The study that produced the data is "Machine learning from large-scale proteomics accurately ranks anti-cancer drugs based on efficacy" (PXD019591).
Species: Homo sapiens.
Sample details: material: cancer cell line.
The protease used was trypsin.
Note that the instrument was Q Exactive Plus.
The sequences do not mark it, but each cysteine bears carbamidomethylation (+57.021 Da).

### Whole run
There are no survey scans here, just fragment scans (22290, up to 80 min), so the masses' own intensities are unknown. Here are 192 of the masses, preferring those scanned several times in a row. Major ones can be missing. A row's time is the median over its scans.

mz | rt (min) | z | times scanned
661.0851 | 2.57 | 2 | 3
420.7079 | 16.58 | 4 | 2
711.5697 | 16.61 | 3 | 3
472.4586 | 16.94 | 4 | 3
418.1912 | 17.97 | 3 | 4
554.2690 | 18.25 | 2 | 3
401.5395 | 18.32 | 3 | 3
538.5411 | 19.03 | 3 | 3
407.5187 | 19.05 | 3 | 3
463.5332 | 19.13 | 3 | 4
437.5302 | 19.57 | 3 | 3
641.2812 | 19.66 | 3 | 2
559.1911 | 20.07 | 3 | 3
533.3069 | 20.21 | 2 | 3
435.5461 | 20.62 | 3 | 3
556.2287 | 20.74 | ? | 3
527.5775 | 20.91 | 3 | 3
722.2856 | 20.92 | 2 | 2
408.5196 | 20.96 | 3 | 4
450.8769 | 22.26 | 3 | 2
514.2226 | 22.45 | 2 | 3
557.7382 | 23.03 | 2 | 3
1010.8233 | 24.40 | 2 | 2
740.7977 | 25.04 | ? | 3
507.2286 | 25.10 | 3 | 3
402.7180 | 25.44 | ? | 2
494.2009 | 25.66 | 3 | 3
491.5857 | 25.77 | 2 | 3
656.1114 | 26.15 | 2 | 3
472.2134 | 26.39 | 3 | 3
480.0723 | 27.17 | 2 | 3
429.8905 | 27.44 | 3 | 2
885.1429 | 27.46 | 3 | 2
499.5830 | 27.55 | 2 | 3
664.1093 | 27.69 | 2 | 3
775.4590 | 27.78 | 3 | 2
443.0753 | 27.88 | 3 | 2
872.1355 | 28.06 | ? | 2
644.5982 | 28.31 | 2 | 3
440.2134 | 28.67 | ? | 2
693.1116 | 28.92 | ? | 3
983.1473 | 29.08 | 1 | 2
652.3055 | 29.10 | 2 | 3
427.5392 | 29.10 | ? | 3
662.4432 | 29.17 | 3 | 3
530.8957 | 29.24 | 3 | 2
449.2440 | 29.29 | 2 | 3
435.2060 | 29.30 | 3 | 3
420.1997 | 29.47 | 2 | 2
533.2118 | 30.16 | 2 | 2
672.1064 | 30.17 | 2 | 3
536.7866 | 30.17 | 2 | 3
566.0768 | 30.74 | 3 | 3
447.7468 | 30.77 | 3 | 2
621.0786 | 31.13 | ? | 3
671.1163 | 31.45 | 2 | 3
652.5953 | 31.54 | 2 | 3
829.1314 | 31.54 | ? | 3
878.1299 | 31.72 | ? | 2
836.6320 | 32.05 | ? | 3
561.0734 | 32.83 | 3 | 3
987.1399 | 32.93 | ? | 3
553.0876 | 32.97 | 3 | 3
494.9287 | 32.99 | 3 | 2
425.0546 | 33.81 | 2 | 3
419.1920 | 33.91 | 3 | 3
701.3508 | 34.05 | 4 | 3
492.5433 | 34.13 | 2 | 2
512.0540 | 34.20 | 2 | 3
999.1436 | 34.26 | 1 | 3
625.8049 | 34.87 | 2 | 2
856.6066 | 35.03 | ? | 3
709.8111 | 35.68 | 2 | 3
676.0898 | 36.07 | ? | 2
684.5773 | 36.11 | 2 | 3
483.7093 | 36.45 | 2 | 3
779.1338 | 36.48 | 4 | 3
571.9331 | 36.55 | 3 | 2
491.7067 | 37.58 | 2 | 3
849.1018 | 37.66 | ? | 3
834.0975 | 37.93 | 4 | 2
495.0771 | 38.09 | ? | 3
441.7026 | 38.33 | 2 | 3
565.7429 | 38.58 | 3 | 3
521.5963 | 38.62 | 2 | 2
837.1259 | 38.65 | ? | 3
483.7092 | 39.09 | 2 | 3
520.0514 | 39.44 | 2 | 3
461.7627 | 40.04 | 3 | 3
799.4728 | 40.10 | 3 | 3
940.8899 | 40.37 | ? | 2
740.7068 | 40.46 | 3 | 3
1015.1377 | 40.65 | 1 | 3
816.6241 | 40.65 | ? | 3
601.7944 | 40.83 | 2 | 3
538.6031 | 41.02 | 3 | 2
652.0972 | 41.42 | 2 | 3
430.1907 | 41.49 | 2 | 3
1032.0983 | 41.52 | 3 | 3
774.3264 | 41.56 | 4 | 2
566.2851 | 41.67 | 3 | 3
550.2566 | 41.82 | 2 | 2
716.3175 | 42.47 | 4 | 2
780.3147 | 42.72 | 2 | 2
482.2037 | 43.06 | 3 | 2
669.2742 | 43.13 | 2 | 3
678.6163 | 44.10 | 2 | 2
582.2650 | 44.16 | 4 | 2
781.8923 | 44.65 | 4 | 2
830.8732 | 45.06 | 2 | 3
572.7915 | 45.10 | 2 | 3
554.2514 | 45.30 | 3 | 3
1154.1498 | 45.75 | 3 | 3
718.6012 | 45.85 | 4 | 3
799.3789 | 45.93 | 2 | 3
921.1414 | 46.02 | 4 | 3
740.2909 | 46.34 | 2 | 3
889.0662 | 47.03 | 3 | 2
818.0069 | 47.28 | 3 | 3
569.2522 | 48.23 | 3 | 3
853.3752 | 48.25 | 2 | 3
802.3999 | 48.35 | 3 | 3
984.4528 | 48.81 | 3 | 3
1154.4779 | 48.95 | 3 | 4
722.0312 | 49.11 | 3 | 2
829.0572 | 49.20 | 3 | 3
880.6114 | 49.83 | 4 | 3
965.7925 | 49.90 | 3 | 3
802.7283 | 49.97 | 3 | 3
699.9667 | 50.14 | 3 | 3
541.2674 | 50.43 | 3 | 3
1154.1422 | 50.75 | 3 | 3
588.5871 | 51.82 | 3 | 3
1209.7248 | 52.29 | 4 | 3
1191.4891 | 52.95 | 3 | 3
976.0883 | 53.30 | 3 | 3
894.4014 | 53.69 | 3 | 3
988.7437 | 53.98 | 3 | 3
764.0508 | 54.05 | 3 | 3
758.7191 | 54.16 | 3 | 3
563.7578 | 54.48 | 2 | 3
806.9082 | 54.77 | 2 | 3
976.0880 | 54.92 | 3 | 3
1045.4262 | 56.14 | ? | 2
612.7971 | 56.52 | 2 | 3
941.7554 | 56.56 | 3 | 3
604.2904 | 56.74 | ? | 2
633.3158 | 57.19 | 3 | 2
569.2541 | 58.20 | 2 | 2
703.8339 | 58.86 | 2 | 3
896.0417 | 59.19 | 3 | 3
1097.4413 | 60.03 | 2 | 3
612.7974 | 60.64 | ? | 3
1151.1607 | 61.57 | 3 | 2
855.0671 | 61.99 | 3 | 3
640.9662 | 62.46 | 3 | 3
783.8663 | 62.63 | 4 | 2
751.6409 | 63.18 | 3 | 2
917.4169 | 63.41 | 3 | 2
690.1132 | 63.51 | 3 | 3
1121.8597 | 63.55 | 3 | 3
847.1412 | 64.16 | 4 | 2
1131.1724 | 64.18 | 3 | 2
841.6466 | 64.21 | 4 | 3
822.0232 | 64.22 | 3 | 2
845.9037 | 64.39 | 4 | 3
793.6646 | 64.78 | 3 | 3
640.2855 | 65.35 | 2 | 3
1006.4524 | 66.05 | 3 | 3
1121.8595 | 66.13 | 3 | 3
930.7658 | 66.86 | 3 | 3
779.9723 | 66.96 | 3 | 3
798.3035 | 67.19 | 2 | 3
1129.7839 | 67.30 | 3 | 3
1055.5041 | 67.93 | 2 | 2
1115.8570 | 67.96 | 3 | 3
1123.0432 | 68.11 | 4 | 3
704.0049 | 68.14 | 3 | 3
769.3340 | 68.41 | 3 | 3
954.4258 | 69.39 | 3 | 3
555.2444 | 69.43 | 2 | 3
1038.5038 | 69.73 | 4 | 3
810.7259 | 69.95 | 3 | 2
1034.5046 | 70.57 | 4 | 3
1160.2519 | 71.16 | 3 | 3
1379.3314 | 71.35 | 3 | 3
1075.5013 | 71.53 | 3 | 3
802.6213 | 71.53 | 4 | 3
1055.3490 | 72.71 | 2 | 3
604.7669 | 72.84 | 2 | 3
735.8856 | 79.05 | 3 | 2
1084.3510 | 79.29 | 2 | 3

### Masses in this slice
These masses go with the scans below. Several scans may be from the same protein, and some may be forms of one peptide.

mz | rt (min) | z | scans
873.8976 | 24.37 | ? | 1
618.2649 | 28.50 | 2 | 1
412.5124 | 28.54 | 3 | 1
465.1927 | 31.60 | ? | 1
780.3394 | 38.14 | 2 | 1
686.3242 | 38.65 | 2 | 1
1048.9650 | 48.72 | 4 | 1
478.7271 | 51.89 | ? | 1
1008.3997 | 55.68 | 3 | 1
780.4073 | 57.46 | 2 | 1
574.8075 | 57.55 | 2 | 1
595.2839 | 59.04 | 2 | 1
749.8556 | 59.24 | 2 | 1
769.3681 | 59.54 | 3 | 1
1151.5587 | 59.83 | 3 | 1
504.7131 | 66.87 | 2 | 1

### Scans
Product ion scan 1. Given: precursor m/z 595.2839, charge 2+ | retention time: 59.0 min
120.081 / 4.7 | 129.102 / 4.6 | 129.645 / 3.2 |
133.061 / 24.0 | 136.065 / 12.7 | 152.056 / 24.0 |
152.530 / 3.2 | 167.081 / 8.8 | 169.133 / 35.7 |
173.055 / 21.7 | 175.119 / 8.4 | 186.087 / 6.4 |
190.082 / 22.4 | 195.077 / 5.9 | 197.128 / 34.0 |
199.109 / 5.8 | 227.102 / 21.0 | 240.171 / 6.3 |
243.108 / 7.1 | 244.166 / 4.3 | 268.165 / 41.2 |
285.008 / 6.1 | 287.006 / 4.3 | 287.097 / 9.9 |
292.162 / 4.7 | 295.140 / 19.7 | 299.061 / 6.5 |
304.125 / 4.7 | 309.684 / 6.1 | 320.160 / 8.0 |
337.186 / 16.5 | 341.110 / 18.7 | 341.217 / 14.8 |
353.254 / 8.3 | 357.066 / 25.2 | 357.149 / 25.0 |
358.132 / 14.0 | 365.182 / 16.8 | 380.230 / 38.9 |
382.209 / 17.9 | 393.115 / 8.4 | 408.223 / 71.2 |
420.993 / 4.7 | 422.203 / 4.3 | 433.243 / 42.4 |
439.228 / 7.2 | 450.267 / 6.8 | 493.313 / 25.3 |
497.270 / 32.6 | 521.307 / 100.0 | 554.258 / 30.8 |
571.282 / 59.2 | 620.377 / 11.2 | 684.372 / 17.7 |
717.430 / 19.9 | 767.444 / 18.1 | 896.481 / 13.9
Ions assigned: y1+ = 133.061 | internal PV-CO = 169.133 | y2-NH3+ = 173.055 | internal AN = 186.087 | y2+ = 190.082 | internal PV = 197.128 | internal ANG = 243.108 | internal PGL = 268.165 | y3-NH3+ = 287.097 | b4-H3PO4+ = 295.140 | y3+ = 304.125 | y4-H2O+ = 357.149 | y4-NH3+ = 358.132 | internal PVAN = 382.209 | b4+ = 393.115 | b5-H3PO4+ = 408.223 | internal PVANG = 439.228 | b6-H3PO4+ = 521.307 | y6-NH3+ = 554.258 | y6+ = 571.282 | y7+ = 684.372 | b8-H3PO4+ = 717.430
Matches:
1) AS(+79.97)PGLLPVANGN [confident, 99%]
From: Myocyte-specific enhancer factor 2D (MEF2D, Q14814)

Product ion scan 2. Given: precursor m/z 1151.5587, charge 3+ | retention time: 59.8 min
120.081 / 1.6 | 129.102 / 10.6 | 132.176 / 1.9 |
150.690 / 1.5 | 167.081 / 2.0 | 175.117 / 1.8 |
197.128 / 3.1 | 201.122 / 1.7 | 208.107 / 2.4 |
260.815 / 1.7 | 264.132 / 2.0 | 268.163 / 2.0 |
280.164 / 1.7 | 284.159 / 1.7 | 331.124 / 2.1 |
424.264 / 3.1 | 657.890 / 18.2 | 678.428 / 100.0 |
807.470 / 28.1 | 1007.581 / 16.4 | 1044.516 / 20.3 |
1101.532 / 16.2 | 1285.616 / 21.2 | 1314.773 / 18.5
Ions assigned: imm(F) = 120.081 | internal PV = 197.128 | internal LS = 201.122 | internal GPL = 268.163 | internal SPV = 284.159 | internal SGGE = 331.124 | b4+ = 424.264 | y12++ = 657.890 | y6+ = 678.428 | y7+ = 807.470 | y9+ = 1007.581 | b10+ = 1044.516 | b11+ = 1101.532 | b13+ = 1285.616 | y12+ = 1314.773
Matches:
1) RGPLSQNGSFGPSPVSGGECS(+79.97)PPLTVEPPVRPL [tentative, 60%]
2) RGPLSQNGSFGPSPVS(+79.97)GGECSPPLTVEPPVRPL [doubtful, 20%]
3) RGPLSQNGSFGPS(+79.97)PVSGGECSPPLTVEPPVRPL [doubtful, 10%]
Positional isomers that this scan does not fully resolve.
From: Transport and Golgi organization protein 1 homolog (MIA3, Q5JRA6)

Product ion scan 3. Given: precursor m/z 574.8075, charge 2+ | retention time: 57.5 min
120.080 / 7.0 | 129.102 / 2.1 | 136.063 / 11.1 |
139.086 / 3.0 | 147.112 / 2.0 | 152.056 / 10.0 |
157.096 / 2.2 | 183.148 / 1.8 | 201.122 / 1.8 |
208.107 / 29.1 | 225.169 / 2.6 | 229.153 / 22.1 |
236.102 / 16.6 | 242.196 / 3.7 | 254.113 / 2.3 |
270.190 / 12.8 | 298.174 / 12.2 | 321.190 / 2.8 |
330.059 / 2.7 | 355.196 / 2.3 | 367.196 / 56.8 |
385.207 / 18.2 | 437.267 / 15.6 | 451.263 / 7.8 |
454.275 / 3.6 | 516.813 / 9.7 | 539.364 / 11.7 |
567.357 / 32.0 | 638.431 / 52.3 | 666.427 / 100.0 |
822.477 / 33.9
Ions assigned: internal SI = 201.122 | y2+ = 229.153 | a2+ = 242.196 | b2+ = 270.190 | y3-H3PO4+ = 298.174 | y4-H3PO4+ = 385.207 | b4+ = 454.275 | a5+ = 539.364 | b5+ = 567.357 | a6+ = 638.431 | b6+ = 666.427 | b8-H3PO4+ = 822.477
Matches:
1) RIPSIVSS(+79.97)PL [confident, 98%]
From: Nuclear pore complex protein Nup153 (NUP153, P49790)

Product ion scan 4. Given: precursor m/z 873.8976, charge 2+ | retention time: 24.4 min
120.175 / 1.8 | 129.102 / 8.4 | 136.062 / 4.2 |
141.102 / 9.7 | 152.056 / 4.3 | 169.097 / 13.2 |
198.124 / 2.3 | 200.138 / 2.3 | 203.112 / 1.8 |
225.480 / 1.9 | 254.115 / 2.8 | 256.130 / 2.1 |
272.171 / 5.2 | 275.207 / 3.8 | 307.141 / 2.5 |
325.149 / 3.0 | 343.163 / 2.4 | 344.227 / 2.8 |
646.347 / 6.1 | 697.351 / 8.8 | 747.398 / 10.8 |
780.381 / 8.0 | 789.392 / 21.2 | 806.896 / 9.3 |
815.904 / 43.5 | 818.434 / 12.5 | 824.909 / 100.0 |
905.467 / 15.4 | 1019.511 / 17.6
Ions assigned: y1-H2O+ = 129.102 | a2+ = 141.102 | b2+ = 169.097 | b3+ = 256.130 | y2+ = 275.207 | b4-H2O+ = 325.149 | b4+ = 343.163 | y3-H3PO4+ = 344.227 | y6-H3PO4+ = 646.347 | y14-H3PO4++ = 697.351 | y7-H3PO4+ = 747.398 | y16-H3PO4++ = 789.392 | y8-H3PO4+ = 818.434 | precursor-H3PO4++ = 824.909 | y9-H3PO4+ = 905.467 | y10-H3PO4+ = 1019.511
Matches:
1) APSSSSLNSATSSQS(+79.97)KK [tentative, 50%]
2) APSSSSLNSATS(+79.97)SQSKK [doubtful, 25%]
3) APSSSSLNSATSS(+79.97)QSKK [doubtful, 20%]
Positional isomers that this scan does not fully resolve.
From: DnaJ homolog subfamily C member 21 (DNAJC21, Q5F1R6)

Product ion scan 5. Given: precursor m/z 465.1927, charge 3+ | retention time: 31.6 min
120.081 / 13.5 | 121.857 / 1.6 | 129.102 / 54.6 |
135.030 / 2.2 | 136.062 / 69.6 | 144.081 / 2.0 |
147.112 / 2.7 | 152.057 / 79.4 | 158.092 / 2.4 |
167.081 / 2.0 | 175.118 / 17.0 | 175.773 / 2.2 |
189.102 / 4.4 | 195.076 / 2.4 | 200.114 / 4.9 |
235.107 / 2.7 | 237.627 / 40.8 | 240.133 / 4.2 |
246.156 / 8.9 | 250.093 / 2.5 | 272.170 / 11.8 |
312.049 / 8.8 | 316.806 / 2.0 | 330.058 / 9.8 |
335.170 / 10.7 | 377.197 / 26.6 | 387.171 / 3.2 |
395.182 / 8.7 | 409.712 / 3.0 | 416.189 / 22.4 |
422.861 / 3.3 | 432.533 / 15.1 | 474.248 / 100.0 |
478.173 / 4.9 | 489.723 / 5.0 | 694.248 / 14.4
Ions assigned: imm(F) = 120.081 | y1-NH3+ = 158.092 | y1+ = 175.118 | y3++ = 189.102 | b2+ = 235.107 | y4++ = 237.627 | y2+ = 246.156 | y3+ = 377.197 | y7++ = 409.712 | precursor-H3PO4+++ = 432.533 | y4+ = 474.248 | b4-H3PO4+ = 478.173 | y8++ = 489.723 | b6-H3PO4+ = 694.248
Matches:
1) SFT(+79.97)CSEKPMAR [leaning, 70%]
2) S(+79.97)FTCSEKPMAR [doubtful, 25%]
Positional isomers that this scan does not fully resolve.
From: Rho guanine nucleotide exchange factor 17 (ARHGEF17, Q96PE2)

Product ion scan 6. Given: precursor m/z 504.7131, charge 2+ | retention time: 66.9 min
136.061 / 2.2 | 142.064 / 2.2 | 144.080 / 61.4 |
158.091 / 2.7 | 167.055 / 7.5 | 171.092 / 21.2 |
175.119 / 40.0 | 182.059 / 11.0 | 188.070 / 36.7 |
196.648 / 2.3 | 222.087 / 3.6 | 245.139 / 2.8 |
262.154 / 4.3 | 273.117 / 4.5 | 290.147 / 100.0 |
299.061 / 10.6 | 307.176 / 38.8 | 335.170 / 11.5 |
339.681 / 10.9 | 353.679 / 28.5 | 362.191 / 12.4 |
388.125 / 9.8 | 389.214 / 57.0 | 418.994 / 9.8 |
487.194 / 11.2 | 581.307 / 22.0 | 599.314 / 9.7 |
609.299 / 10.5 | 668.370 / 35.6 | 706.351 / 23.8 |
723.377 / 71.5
Ions assigned: y1-NH3+ = 158.091 | y1+ = 175.119 | y2-NH3+ = 273.117 | y2+ = 290.147 | b3+ = 389.214
Matches:
1) IFQS(+79.97)YDR [leaning, 70%]
2) IFQSY(+79.97)DR [doubtful, 15%]
Positional isomers that this scan does not fully resolve.
From: Protein FAM91A1 (FAM91A1, Q658Y4) (or a close relative)

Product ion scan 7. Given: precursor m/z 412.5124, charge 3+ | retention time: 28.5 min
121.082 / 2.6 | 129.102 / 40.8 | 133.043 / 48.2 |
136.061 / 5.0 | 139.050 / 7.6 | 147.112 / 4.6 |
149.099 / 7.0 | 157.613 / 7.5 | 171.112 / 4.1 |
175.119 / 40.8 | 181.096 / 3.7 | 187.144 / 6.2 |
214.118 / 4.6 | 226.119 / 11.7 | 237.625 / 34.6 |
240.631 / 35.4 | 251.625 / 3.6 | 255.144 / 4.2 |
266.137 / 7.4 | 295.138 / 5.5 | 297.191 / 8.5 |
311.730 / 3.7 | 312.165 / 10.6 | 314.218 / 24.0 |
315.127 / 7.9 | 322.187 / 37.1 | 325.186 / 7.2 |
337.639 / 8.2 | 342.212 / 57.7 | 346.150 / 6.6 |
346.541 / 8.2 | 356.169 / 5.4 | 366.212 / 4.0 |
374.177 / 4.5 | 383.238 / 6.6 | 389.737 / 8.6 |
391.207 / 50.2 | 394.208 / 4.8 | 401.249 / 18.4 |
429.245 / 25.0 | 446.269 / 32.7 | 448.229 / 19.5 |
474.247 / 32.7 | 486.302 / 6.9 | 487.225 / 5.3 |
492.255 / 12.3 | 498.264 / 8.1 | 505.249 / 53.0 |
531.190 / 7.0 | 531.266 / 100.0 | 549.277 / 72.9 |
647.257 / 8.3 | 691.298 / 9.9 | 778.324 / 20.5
Ions assigned: imm(C(cam)) = 133.043 | y1+ = 175.119 | internal GGV = 214.118 | b3-NH3+ = 226.119 | b6++ = 295.138 | a4+ = 314.218 | y5-H2O++ = 315.127 | y2+ = 322.187 | b4-NH3+ = 325.186 | b4+ = 342.212 | b8++ = 374.177 | y3-H3PO4+ = 391.207 | a5+ = 401.249 | b5+ = 429.245 | y4-H3PO4+ = 492.255 | y5-H3PO4+ = 549.277 | y5+ = 647.257
Matches:
1) KGGVSCGTS(+79.97)FR [fairly confident, 95%]
From: Wings apart-like protein homolog (WAPL, Q7Z5K2)

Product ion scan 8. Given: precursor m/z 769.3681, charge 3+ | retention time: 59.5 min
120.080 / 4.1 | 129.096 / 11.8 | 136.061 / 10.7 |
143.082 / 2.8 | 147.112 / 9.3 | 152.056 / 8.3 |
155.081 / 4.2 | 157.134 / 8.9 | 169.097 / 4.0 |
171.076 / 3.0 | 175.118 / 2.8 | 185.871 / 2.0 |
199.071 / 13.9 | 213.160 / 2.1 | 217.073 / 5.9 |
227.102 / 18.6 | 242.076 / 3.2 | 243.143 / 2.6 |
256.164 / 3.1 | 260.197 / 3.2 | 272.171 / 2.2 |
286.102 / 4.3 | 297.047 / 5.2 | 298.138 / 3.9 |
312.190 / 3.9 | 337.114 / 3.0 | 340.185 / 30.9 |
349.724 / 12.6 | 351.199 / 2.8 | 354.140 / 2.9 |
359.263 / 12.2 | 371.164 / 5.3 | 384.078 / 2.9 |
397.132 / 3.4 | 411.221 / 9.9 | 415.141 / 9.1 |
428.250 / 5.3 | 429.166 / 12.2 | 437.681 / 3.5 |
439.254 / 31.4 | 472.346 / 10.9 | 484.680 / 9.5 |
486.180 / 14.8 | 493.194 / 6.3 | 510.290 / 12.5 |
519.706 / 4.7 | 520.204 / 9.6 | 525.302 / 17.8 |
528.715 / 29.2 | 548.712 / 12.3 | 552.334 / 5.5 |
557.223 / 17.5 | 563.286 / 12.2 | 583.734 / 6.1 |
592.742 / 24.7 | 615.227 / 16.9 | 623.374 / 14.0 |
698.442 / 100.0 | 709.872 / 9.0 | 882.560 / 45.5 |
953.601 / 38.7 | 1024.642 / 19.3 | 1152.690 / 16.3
Ions assigned: internal AA = 143.082 | y1+ = 147.112 | internal AP = 169.097 | b2-H3PO4+ = 199.071 | internal IV = 213.160 | internal PE = 227.102 | internal AAL = 256.164 | y2+ = 260.197 | b3-H3PO4+ = 286.102 | b2+ = 297.047 | internal APE = 298.138 | internal PEI = 340.185 | y6++ = 349.724 | y3+ = 359.263 | internal NQQ = 371.164 | b3+ = 384.078 | internal LAPE = 411.221 | b4-H3PO4+ = 415.141 | internal PEIV = 439.254 | y4+ = 472.346 | b5-H3PO4+ = 486.180 | internal PEIVI = 552.334 | b6-H3PO4+ = 615.227 | y6+ = 698.442 | y8+ = 882.560 | y9+ = 953.601 | y10+ = 1024.642 | y12+ = 1152.690
Matches:
1) S(+79.97)ESEAENQQAGAAALAPEIVIK [fairly confident, 95%]
From: Anaphase-promoting complex subunit 4 (ANAPC4, Q9UJX5)

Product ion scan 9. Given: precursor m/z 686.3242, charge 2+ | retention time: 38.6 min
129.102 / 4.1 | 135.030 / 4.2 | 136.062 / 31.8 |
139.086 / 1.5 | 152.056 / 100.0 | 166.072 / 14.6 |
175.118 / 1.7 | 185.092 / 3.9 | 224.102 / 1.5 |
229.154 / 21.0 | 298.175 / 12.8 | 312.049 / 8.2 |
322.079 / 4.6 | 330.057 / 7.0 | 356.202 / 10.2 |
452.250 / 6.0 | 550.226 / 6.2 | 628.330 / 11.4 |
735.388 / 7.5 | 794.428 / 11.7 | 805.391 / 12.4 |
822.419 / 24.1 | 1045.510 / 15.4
Ions assigned: y2+ = 229.154 | y3-H3PO4+ = 298.175 | internal PGS(+79.97) = 322.079 | b3+ = 356.202 | y5-H3PO4+ = 452.250 | y5+ = 550.226 | b7+ = 735.388 | a8+ = 794.428 | b8-NH3+ = 805.391 | b8+ = 822.419 | b11-H3PO4+ = 1045.510
Matches:
1) QARPGPQSPGS(+79.97)PL [fairly confident, 90%]
From: Putative neutrophil cytosol factor 1B (NCF1B, A6NI72) (or a close relative)

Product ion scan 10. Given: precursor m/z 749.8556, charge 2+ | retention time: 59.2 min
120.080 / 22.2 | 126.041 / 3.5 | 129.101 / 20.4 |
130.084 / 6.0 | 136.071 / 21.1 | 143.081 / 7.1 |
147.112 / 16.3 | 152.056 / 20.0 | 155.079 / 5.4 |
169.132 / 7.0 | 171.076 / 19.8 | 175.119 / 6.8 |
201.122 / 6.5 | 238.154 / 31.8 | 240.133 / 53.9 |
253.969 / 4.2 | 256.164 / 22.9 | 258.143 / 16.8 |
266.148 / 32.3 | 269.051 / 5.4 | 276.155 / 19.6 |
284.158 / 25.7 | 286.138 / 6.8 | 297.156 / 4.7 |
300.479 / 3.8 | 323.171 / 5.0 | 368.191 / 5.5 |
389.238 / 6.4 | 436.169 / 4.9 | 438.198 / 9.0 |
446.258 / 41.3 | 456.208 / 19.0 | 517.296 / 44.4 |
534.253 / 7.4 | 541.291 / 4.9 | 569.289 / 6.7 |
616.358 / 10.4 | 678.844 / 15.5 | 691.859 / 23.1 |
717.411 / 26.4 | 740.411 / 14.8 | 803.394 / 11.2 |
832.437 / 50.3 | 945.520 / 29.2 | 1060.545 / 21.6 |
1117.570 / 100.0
Ions assigned: y1-H2O+ = 129.101 | y1-NH3+ = 130.084 | y1+ = 147.112 | b2-H3PO4+ = 171.076 | internal TV = 201.122 | y2-H2O+ = 258.143 | b2+ = 269.051 | y2+ = 276.155 | b3-H3PO4+ = 284.158 | internal LGD = 286.138 | y3+ = 389.238 | y4+ = 446.258 | b5-H3PO4+ = 456.208 | y5+ = 517.296 | b6-H3PO4+ = 569.289 | y6+ = 616.358 | y7+ = 717.411 | y8+ = 832.437 | y9+ = 945.520 | y10+ = 1060.545 | y11+ = 1117.570
Matches:
1) ST(+79.97)LGDLDTVAGLEK [tentative, 55%]
2) S(+79.97)TLGDLDTVAGLEK [tentative, 45%]
Positional isomers that this scan does not fully resolve.
From: Myomegalin (PDE4DIP, Q5VU43)

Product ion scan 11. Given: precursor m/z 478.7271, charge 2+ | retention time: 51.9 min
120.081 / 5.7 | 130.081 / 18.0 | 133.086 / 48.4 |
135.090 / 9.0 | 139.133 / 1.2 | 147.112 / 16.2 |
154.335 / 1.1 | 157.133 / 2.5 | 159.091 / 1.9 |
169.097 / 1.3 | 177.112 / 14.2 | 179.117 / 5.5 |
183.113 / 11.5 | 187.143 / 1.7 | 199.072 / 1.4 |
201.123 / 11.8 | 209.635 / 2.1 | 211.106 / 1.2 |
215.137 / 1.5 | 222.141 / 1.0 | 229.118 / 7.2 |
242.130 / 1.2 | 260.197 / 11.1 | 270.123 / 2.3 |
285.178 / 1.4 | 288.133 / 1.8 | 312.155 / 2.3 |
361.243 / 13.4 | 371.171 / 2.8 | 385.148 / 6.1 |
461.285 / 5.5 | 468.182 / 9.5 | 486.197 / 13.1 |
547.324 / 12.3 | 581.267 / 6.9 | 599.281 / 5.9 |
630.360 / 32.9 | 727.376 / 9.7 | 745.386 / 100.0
Ions assigned: y1+ = 147.112 | imm(W) = 159.091 | internal TL-CO = 187.143 | a2+ = 201.123 | b2-H2O+ = 211.106 | internal TL = 215.137 | b2+ = 229.118 | y2+ = 260.197 | internal WT-H2O = 270.123 | internal WT = 288.133 | b3-H3PO4+ = 312.155 | y3+ = 361.243 | y4+ = 547.324 | b5-H3PO4+ = 599.281 | y5-H3PO4+ = 630.360 | y6-H3PO4+ = 745.386
Matches:
1) LDT(+79.97)WTLK [confident, 99%]
From: Myocyte-specific enhancer factor 2D (MEF2D, Q14814)

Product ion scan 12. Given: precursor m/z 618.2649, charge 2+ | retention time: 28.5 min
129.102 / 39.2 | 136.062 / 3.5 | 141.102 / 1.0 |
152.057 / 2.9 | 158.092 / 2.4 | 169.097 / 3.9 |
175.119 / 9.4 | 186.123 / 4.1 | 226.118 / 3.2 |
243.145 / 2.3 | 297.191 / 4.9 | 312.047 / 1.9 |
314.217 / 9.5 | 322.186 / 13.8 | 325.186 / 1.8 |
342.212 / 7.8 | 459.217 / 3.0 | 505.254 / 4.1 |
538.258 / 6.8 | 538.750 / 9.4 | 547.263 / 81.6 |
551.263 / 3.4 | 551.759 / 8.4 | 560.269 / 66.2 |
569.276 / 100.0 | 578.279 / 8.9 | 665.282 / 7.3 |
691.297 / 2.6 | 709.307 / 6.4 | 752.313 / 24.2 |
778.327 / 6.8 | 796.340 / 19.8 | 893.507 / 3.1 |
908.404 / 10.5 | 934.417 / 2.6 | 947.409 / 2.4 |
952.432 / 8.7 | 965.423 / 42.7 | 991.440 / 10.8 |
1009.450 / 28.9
The same neutral mass as scan 7, in a different charge state and at about the same time. The peaks in common include that scan's b4+, y1+ and y2+.
Ions assigned: y1-NH3+ = 158.092 | b2-NH3+ = 169.097 | y1+ = 175.119 | b2+ = 186.123 | b3-NH3+ = 226.118 | b3+ = 243.145 | a4+ = 314.217 | y2+ = 322.186 | b4-NH3+ = 325.186 | b4+ = 342.212 | precursor-H3PO4++ = 569.276 | y6-H3PO4+ = 709.307 | y7-H3PO4+ = 796.340 | y9-H3PO4+ = 952.432 | y10-H3PO4+ = 1009.450
Matches:
1) KGGVSCGTS(+79.97)FR [leaning, 65%]
2) KGGVS(+79.97)CGTSFR [doubtful, 20%]
3) KGGVSCGT(+79.97)SFR [doubtful, 15%]
Positional isomers that this scan does not fully resolve.
From: Wings apart-like protein homolog (WAPL, Q7Z5K2)

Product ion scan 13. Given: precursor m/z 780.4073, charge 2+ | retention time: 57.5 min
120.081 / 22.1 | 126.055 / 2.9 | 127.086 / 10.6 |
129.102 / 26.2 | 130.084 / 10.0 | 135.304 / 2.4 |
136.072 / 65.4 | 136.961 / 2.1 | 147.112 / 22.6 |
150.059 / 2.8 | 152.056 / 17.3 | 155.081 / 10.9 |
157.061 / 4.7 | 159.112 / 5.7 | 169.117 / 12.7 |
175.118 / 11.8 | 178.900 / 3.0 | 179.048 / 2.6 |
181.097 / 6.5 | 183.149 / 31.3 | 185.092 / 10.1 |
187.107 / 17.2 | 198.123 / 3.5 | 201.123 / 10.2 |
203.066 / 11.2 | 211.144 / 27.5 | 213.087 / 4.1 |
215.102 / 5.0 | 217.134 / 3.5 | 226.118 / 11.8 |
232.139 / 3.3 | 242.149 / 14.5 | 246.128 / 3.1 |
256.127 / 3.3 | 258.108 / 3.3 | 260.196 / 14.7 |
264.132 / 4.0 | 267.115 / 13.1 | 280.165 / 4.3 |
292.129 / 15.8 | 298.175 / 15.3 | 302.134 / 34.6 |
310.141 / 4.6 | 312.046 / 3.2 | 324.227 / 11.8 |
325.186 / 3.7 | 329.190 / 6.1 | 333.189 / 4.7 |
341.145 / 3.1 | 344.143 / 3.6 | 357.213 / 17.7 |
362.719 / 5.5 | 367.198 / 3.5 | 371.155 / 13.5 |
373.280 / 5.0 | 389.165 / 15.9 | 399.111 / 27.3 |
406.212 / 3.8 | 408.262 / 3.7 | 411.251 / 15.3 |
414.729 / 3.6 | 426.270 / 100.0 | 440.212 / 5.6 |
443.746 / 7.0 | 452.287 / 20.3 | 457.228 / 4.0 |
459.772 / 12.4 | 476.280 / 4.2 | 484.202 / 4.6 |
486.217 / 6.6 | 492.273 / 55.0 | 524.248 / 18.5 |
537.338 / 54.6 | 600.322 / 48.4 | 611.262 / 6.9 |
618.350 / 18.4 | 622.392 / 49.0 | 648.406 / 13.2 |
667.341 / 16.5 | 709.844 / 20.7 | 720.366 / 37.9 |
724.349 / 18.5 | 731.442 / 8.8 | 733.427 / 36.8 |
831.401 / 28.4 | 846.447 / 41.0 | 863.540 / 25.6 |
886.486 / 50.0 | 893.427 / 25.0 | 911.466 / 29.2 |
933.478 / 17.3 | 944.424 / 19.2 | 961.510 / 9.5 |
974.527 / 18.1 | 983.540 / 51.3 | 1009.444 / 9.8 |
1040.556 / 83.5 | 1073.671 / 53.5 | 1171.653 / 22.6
Ions assigned: y1-H2O+ = 129.102 | y1-NH3+ = 130.084 | y1+ = 147.112 | b2+ = 203.066 | y2+ = 260.196 | internal SPI-H2O = 280.165 | internal SPI = 298.175 | b3+ = 302.134 | internal PII = 324.227 | internal QPV = 325.186 | b4-H2O+ = 371.155 | b4+ = 389.165 | y4-H3PO4+ = 426.270 | internal PIIQ = 452.287 | b5+ = 486.217 | y4+ = 524.248 | y10-H3PO4++ = 537.338 | y6-H3PO4+ = 622.392 | internal PIIQPV = 648.406 | y6+ = 720.366 | y7-NH3+ = 831.401 | y8-H3PO4+ = 863.540 | y8+ = 961.510 | y10-H3PO4+ = 1073.671 | y10+ = 1171.653
Matches:
1) SDVSPIIQPVPS(+79.97)IK [confident, 99%]
From: Ubiquitin carboxyl-terminal hydrolase 8 (USP8, P40818)

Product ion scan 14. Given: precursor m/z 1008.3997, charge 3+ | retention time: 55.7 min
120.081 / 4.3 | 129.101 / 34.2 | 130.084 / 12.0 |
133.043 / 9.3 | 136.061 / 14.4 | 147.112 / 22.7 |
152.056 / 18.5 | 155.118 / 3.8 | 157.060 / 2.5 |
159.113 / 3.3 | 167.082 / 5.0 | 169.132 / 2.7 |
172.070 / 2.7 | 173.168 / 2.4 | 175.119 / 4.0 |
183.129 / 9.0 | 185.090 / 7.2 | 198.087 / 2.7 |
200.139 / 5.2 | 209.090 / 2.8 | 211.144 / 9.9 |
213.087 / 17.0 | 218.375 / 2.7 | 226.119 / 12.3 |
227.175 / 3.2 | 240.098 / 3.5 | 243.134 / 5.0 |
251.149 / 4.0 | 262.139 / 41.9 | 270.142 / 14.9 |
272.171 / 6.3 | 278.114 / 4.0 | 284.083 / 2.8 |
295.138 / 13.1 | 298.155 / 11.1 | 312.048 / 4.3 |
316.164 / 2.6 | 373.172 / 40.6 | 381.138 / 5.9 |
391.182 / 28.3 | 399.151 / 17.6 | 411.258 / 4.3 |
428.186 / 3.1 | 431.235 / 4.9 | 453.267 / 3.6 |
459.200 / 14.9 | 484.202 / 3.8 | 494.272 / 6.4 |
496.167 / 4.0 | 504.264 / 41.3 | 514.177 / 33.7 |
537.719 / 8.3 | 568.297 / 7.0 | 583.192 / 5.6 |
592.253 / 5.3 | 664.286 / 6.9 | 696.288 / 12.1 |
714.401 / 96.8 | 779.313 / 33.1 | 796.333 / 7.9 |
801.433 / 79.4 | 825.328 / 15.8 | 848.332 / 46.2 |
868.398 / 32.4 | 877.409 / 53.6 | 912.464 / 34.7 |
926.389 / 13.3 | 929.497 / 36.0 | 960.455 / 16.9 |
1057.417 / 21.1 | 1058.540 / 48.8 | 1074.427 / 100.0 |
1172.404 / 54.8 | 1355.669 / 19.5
Ions assigned: imm(F) = 120.081 | y1-H2O+ = 129.101 | y1-NH3+ = 130.084 | imm(C(cam)) = 133.043 | y1+ = 147.112 | internal SP-H2O = 167.082 | internal NG = 172.070 | internal SP = 185.090 | internal PL = 211.144 | internal PD = 213.087 | internal LL = 227.175 | internal LE = 243.134 | y2+ = 262.139 | b3-NH3+ = 316.164 | y3-H2O+ = 373.172 | y3+ = 391.182 | internal EPDG = 399.151 | internal SPLL = 411.258 | internal PLLE = 453.267 | internal PDGED = 514.177 | b10-H3PO4++ = 537.719 | internal PLLED = 568.297 | b6+ = 664.286 | y6+ = 714.401 | b7+ = 779.313 | y7+ = 801.433 | b8-H3PO4+ = 848.332 | y16-H3PO4++ = 877.409 | y8-NH3+ = 912.464 | y16++ = 926.389 | y8+ = 929.497 | y9+ = 1058.540 | b10-H3PO4+ = 1074.427 | b10+ = 1172.404 | y12-H3PO4+ = 1355.669
Matches:
1) KGFNGCDS(+79.97)PEPDGEDS(+79.97)LEQSPLLEDK [confident, 99%]
From: Myocyte-specific enhancer factor 2D (MEF2D, Q14814)

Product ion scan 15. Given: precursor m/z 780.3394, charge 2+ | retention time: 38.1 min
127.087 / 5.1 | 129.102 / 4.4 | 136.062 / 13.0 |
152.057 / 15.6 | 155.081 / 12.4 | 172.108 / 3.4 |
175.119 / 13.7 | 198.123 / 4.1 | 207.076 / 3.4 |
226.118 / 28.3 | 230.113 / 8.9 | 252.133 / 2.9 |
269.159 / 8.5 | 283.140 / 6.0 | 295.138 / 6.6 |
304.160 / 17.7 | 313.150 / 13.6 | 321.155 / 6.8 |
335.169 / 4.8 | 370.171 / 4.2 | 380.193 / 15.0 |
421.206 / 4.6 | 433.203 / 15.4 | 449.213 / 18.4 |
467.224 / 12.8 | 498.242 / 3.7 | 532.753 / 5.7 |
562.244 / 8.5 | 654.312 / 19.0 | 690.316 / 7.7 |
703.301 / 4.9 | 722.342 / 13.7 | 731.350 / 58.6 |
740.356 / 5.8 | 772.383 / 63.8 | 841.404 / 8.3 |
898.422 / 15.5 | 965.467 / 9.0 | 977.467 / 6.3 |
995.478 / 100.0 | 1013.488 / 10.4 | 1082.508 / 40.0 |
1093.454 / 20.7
Ions assigned: a2+ = 127.087 | b2+ = 155.081 | y1+ = 175.119 | internal PQ-CO = 198.123 | internal PQ = 226.118 | b3+ = 252.133 | internal GPQ = 283.140 | internal PQS-H2O = 295.138 | y2+ = 304.160 | internal PQS = 313.150 | internal GPQS = 370.171 | b4+ = 380.193 | y7-H3PO4++ = 421.206 | y3+ = 433.203 | b5-H2O+ = 449.213 | b5+ = 467.224 | y9-H3PO4++ = 498.242 | y4+ = 562.244 | y12-H3PO4++ = 654.312 | b8-H3PO4+ = 690.316 | y12++ = 703.301 | precursor-H3PO4++ = 731.350 | y6+ = 772.383 | y7-H3PO4+ = 841.404 | y8-H3PO4+ = 898.422 | y9-H3PO4+ = 995.478 | y10-H3PO4+ = 1082.508 | y9+ = 1093.454
Matches:
1) PGPQSPGS(+79.97)PLEEER [confident, 99%]
From: Putative neutrophil cytosol factor 1B (NCF1B, A6NI72) (or a close relative)

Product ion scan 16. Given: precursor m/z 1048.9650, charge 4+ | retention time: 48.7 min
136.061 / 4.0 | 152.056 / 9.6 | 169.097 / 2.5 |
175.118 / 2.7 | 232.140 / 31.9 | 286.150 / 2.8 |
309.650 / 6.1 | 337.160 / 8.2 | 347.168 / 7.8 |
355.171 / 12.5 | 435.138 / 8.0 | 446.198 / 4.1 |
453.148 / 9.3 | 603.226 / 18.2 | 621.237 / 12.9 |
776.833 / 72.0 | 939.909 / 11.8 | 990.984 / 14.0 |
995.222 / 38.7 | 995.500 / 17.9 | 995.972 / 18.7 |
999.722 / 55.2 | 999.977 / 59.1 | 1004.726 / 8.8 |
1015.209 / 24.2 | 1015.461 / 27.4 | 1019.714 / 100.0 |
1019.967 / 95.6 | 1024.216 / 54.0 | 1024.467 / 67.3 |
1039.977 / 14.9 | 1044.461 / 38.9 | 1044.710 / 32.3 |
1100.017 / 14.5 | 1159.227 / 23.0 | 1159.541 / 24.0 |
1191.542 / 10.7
Ions assigned: y1+ = 175.118 | y2+ = 232.140 | b2+ = 286.150 | y5++ = 309.650 | y3+ = 347.168 | b3-H3PO4+ = 355.171 | b3-H2O+ = 435.138 | y8++ = 446.198 | b3+ = 453.148 | b5-H2O+ = 603.226 | b5+ = 621.237 | y15++ = 776.833 | y19-H3PO4++ = 939.909 | precursor-H3PO4++++ = 1024.467 | precursor-H2O++++ = 1044.461 | precursor-NH3++++ = 1044.710 | b21-H2O++ = 1100.017 | y35+++ = 1191.542
Matches:
1) ERS(+79.97)PAPPPPAVFPAARPEPGDGLSS(+79.97)PAGGSYETGDRDDGR [leaning, 80%]
2) ERS(+79.97)PAPPPPAVFPAARPEPGDGLS(+79.97)SPAGGSYETGDRDDGR [doubtful, 10%]
Positional isomers that this scan does not fully resolve.
From: Myocyte-specific enhancer factor 2D (MEF2D, Q14814)

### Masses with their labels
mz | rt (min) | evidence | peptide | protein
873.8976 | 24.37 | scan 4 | APSSSSLNSATSSQS(+79.97)KK (site uncertain) | DNAJC21
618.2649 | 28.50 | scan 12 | KGGVSCGTS(+79.97)FR (site uncertain) | WAPL
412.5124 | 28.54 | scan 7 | KGGVSCGTS(+79.97)FR | WAPL
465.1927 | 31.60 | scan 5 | SFT(+79.97)CSEKPMAR (site uncertain) | ARHGEF17
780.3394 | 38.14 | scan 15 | PGPQSPGS(+79.97)PLEEER | NCF1B (or a close relative)
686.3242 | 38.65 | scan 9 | QARPGPQSPGS(+79.97)PL | NCF1B (or a close relative)
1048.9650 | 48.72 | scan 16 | ERS(+79.97)PAPPPPAVFPAARPEPGDGLSS(+79.97)PAGGSYETGDRDDGR (site uncertain) | MEF2D
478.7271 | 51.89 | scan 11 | LDT(+79.97)WTLK | MEF2D
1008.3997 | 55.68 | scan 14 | KGFNGCDS(+79.97)PEPDGEDS(+79.97)LEQSPLLEDK | MEF2D
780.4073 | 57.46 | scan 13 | SDVSPIIQPVPS(+79.97)IK | USP8
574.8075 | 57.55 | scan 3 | RIPSIVSS(+79.97)PL | NUP153
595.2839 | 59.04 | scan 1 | AS(+79.97)PGLLPVANGN | MEF2D
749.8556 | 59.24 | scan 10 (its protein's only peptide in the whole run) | ST(+79.97)LGDLDTVAGLEK (site uncertain) | PDE4DIP (rests on one peptide)
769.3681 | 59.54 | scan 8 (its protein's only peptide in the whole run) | S(+79.97)ESEAENQQAGAAALAPEIVIK | ANAPC4 (rests on one peptide)
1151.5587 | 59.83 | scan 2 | RGPLSQNGSFGPSPVSGGECS(+79.97)PPLTVEPPVRPL (site uncertain) | MIA3
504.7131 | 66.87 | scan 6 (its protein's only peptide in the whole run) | IFQS(+79.97)YDR (site uncertain) | FAM91A1 (or a close relative) (rests on one peptide)

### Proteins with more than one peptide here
- Scans 1, 11, 14 and 16: 4 peptides of Myocyte-specific enhancer factor 2D (MEF2D, Q14814). These scans cover residues 91-116, 230-241, 448-487 and 515-521 of its 521 residues.
- Scans 9 and 15: 2 peptides of Putative neutrophil cytosol factor 1B (NCF1B, A6NI72). These scans cover residues 339-355 of its 391 residues. Each could also come from a close relative.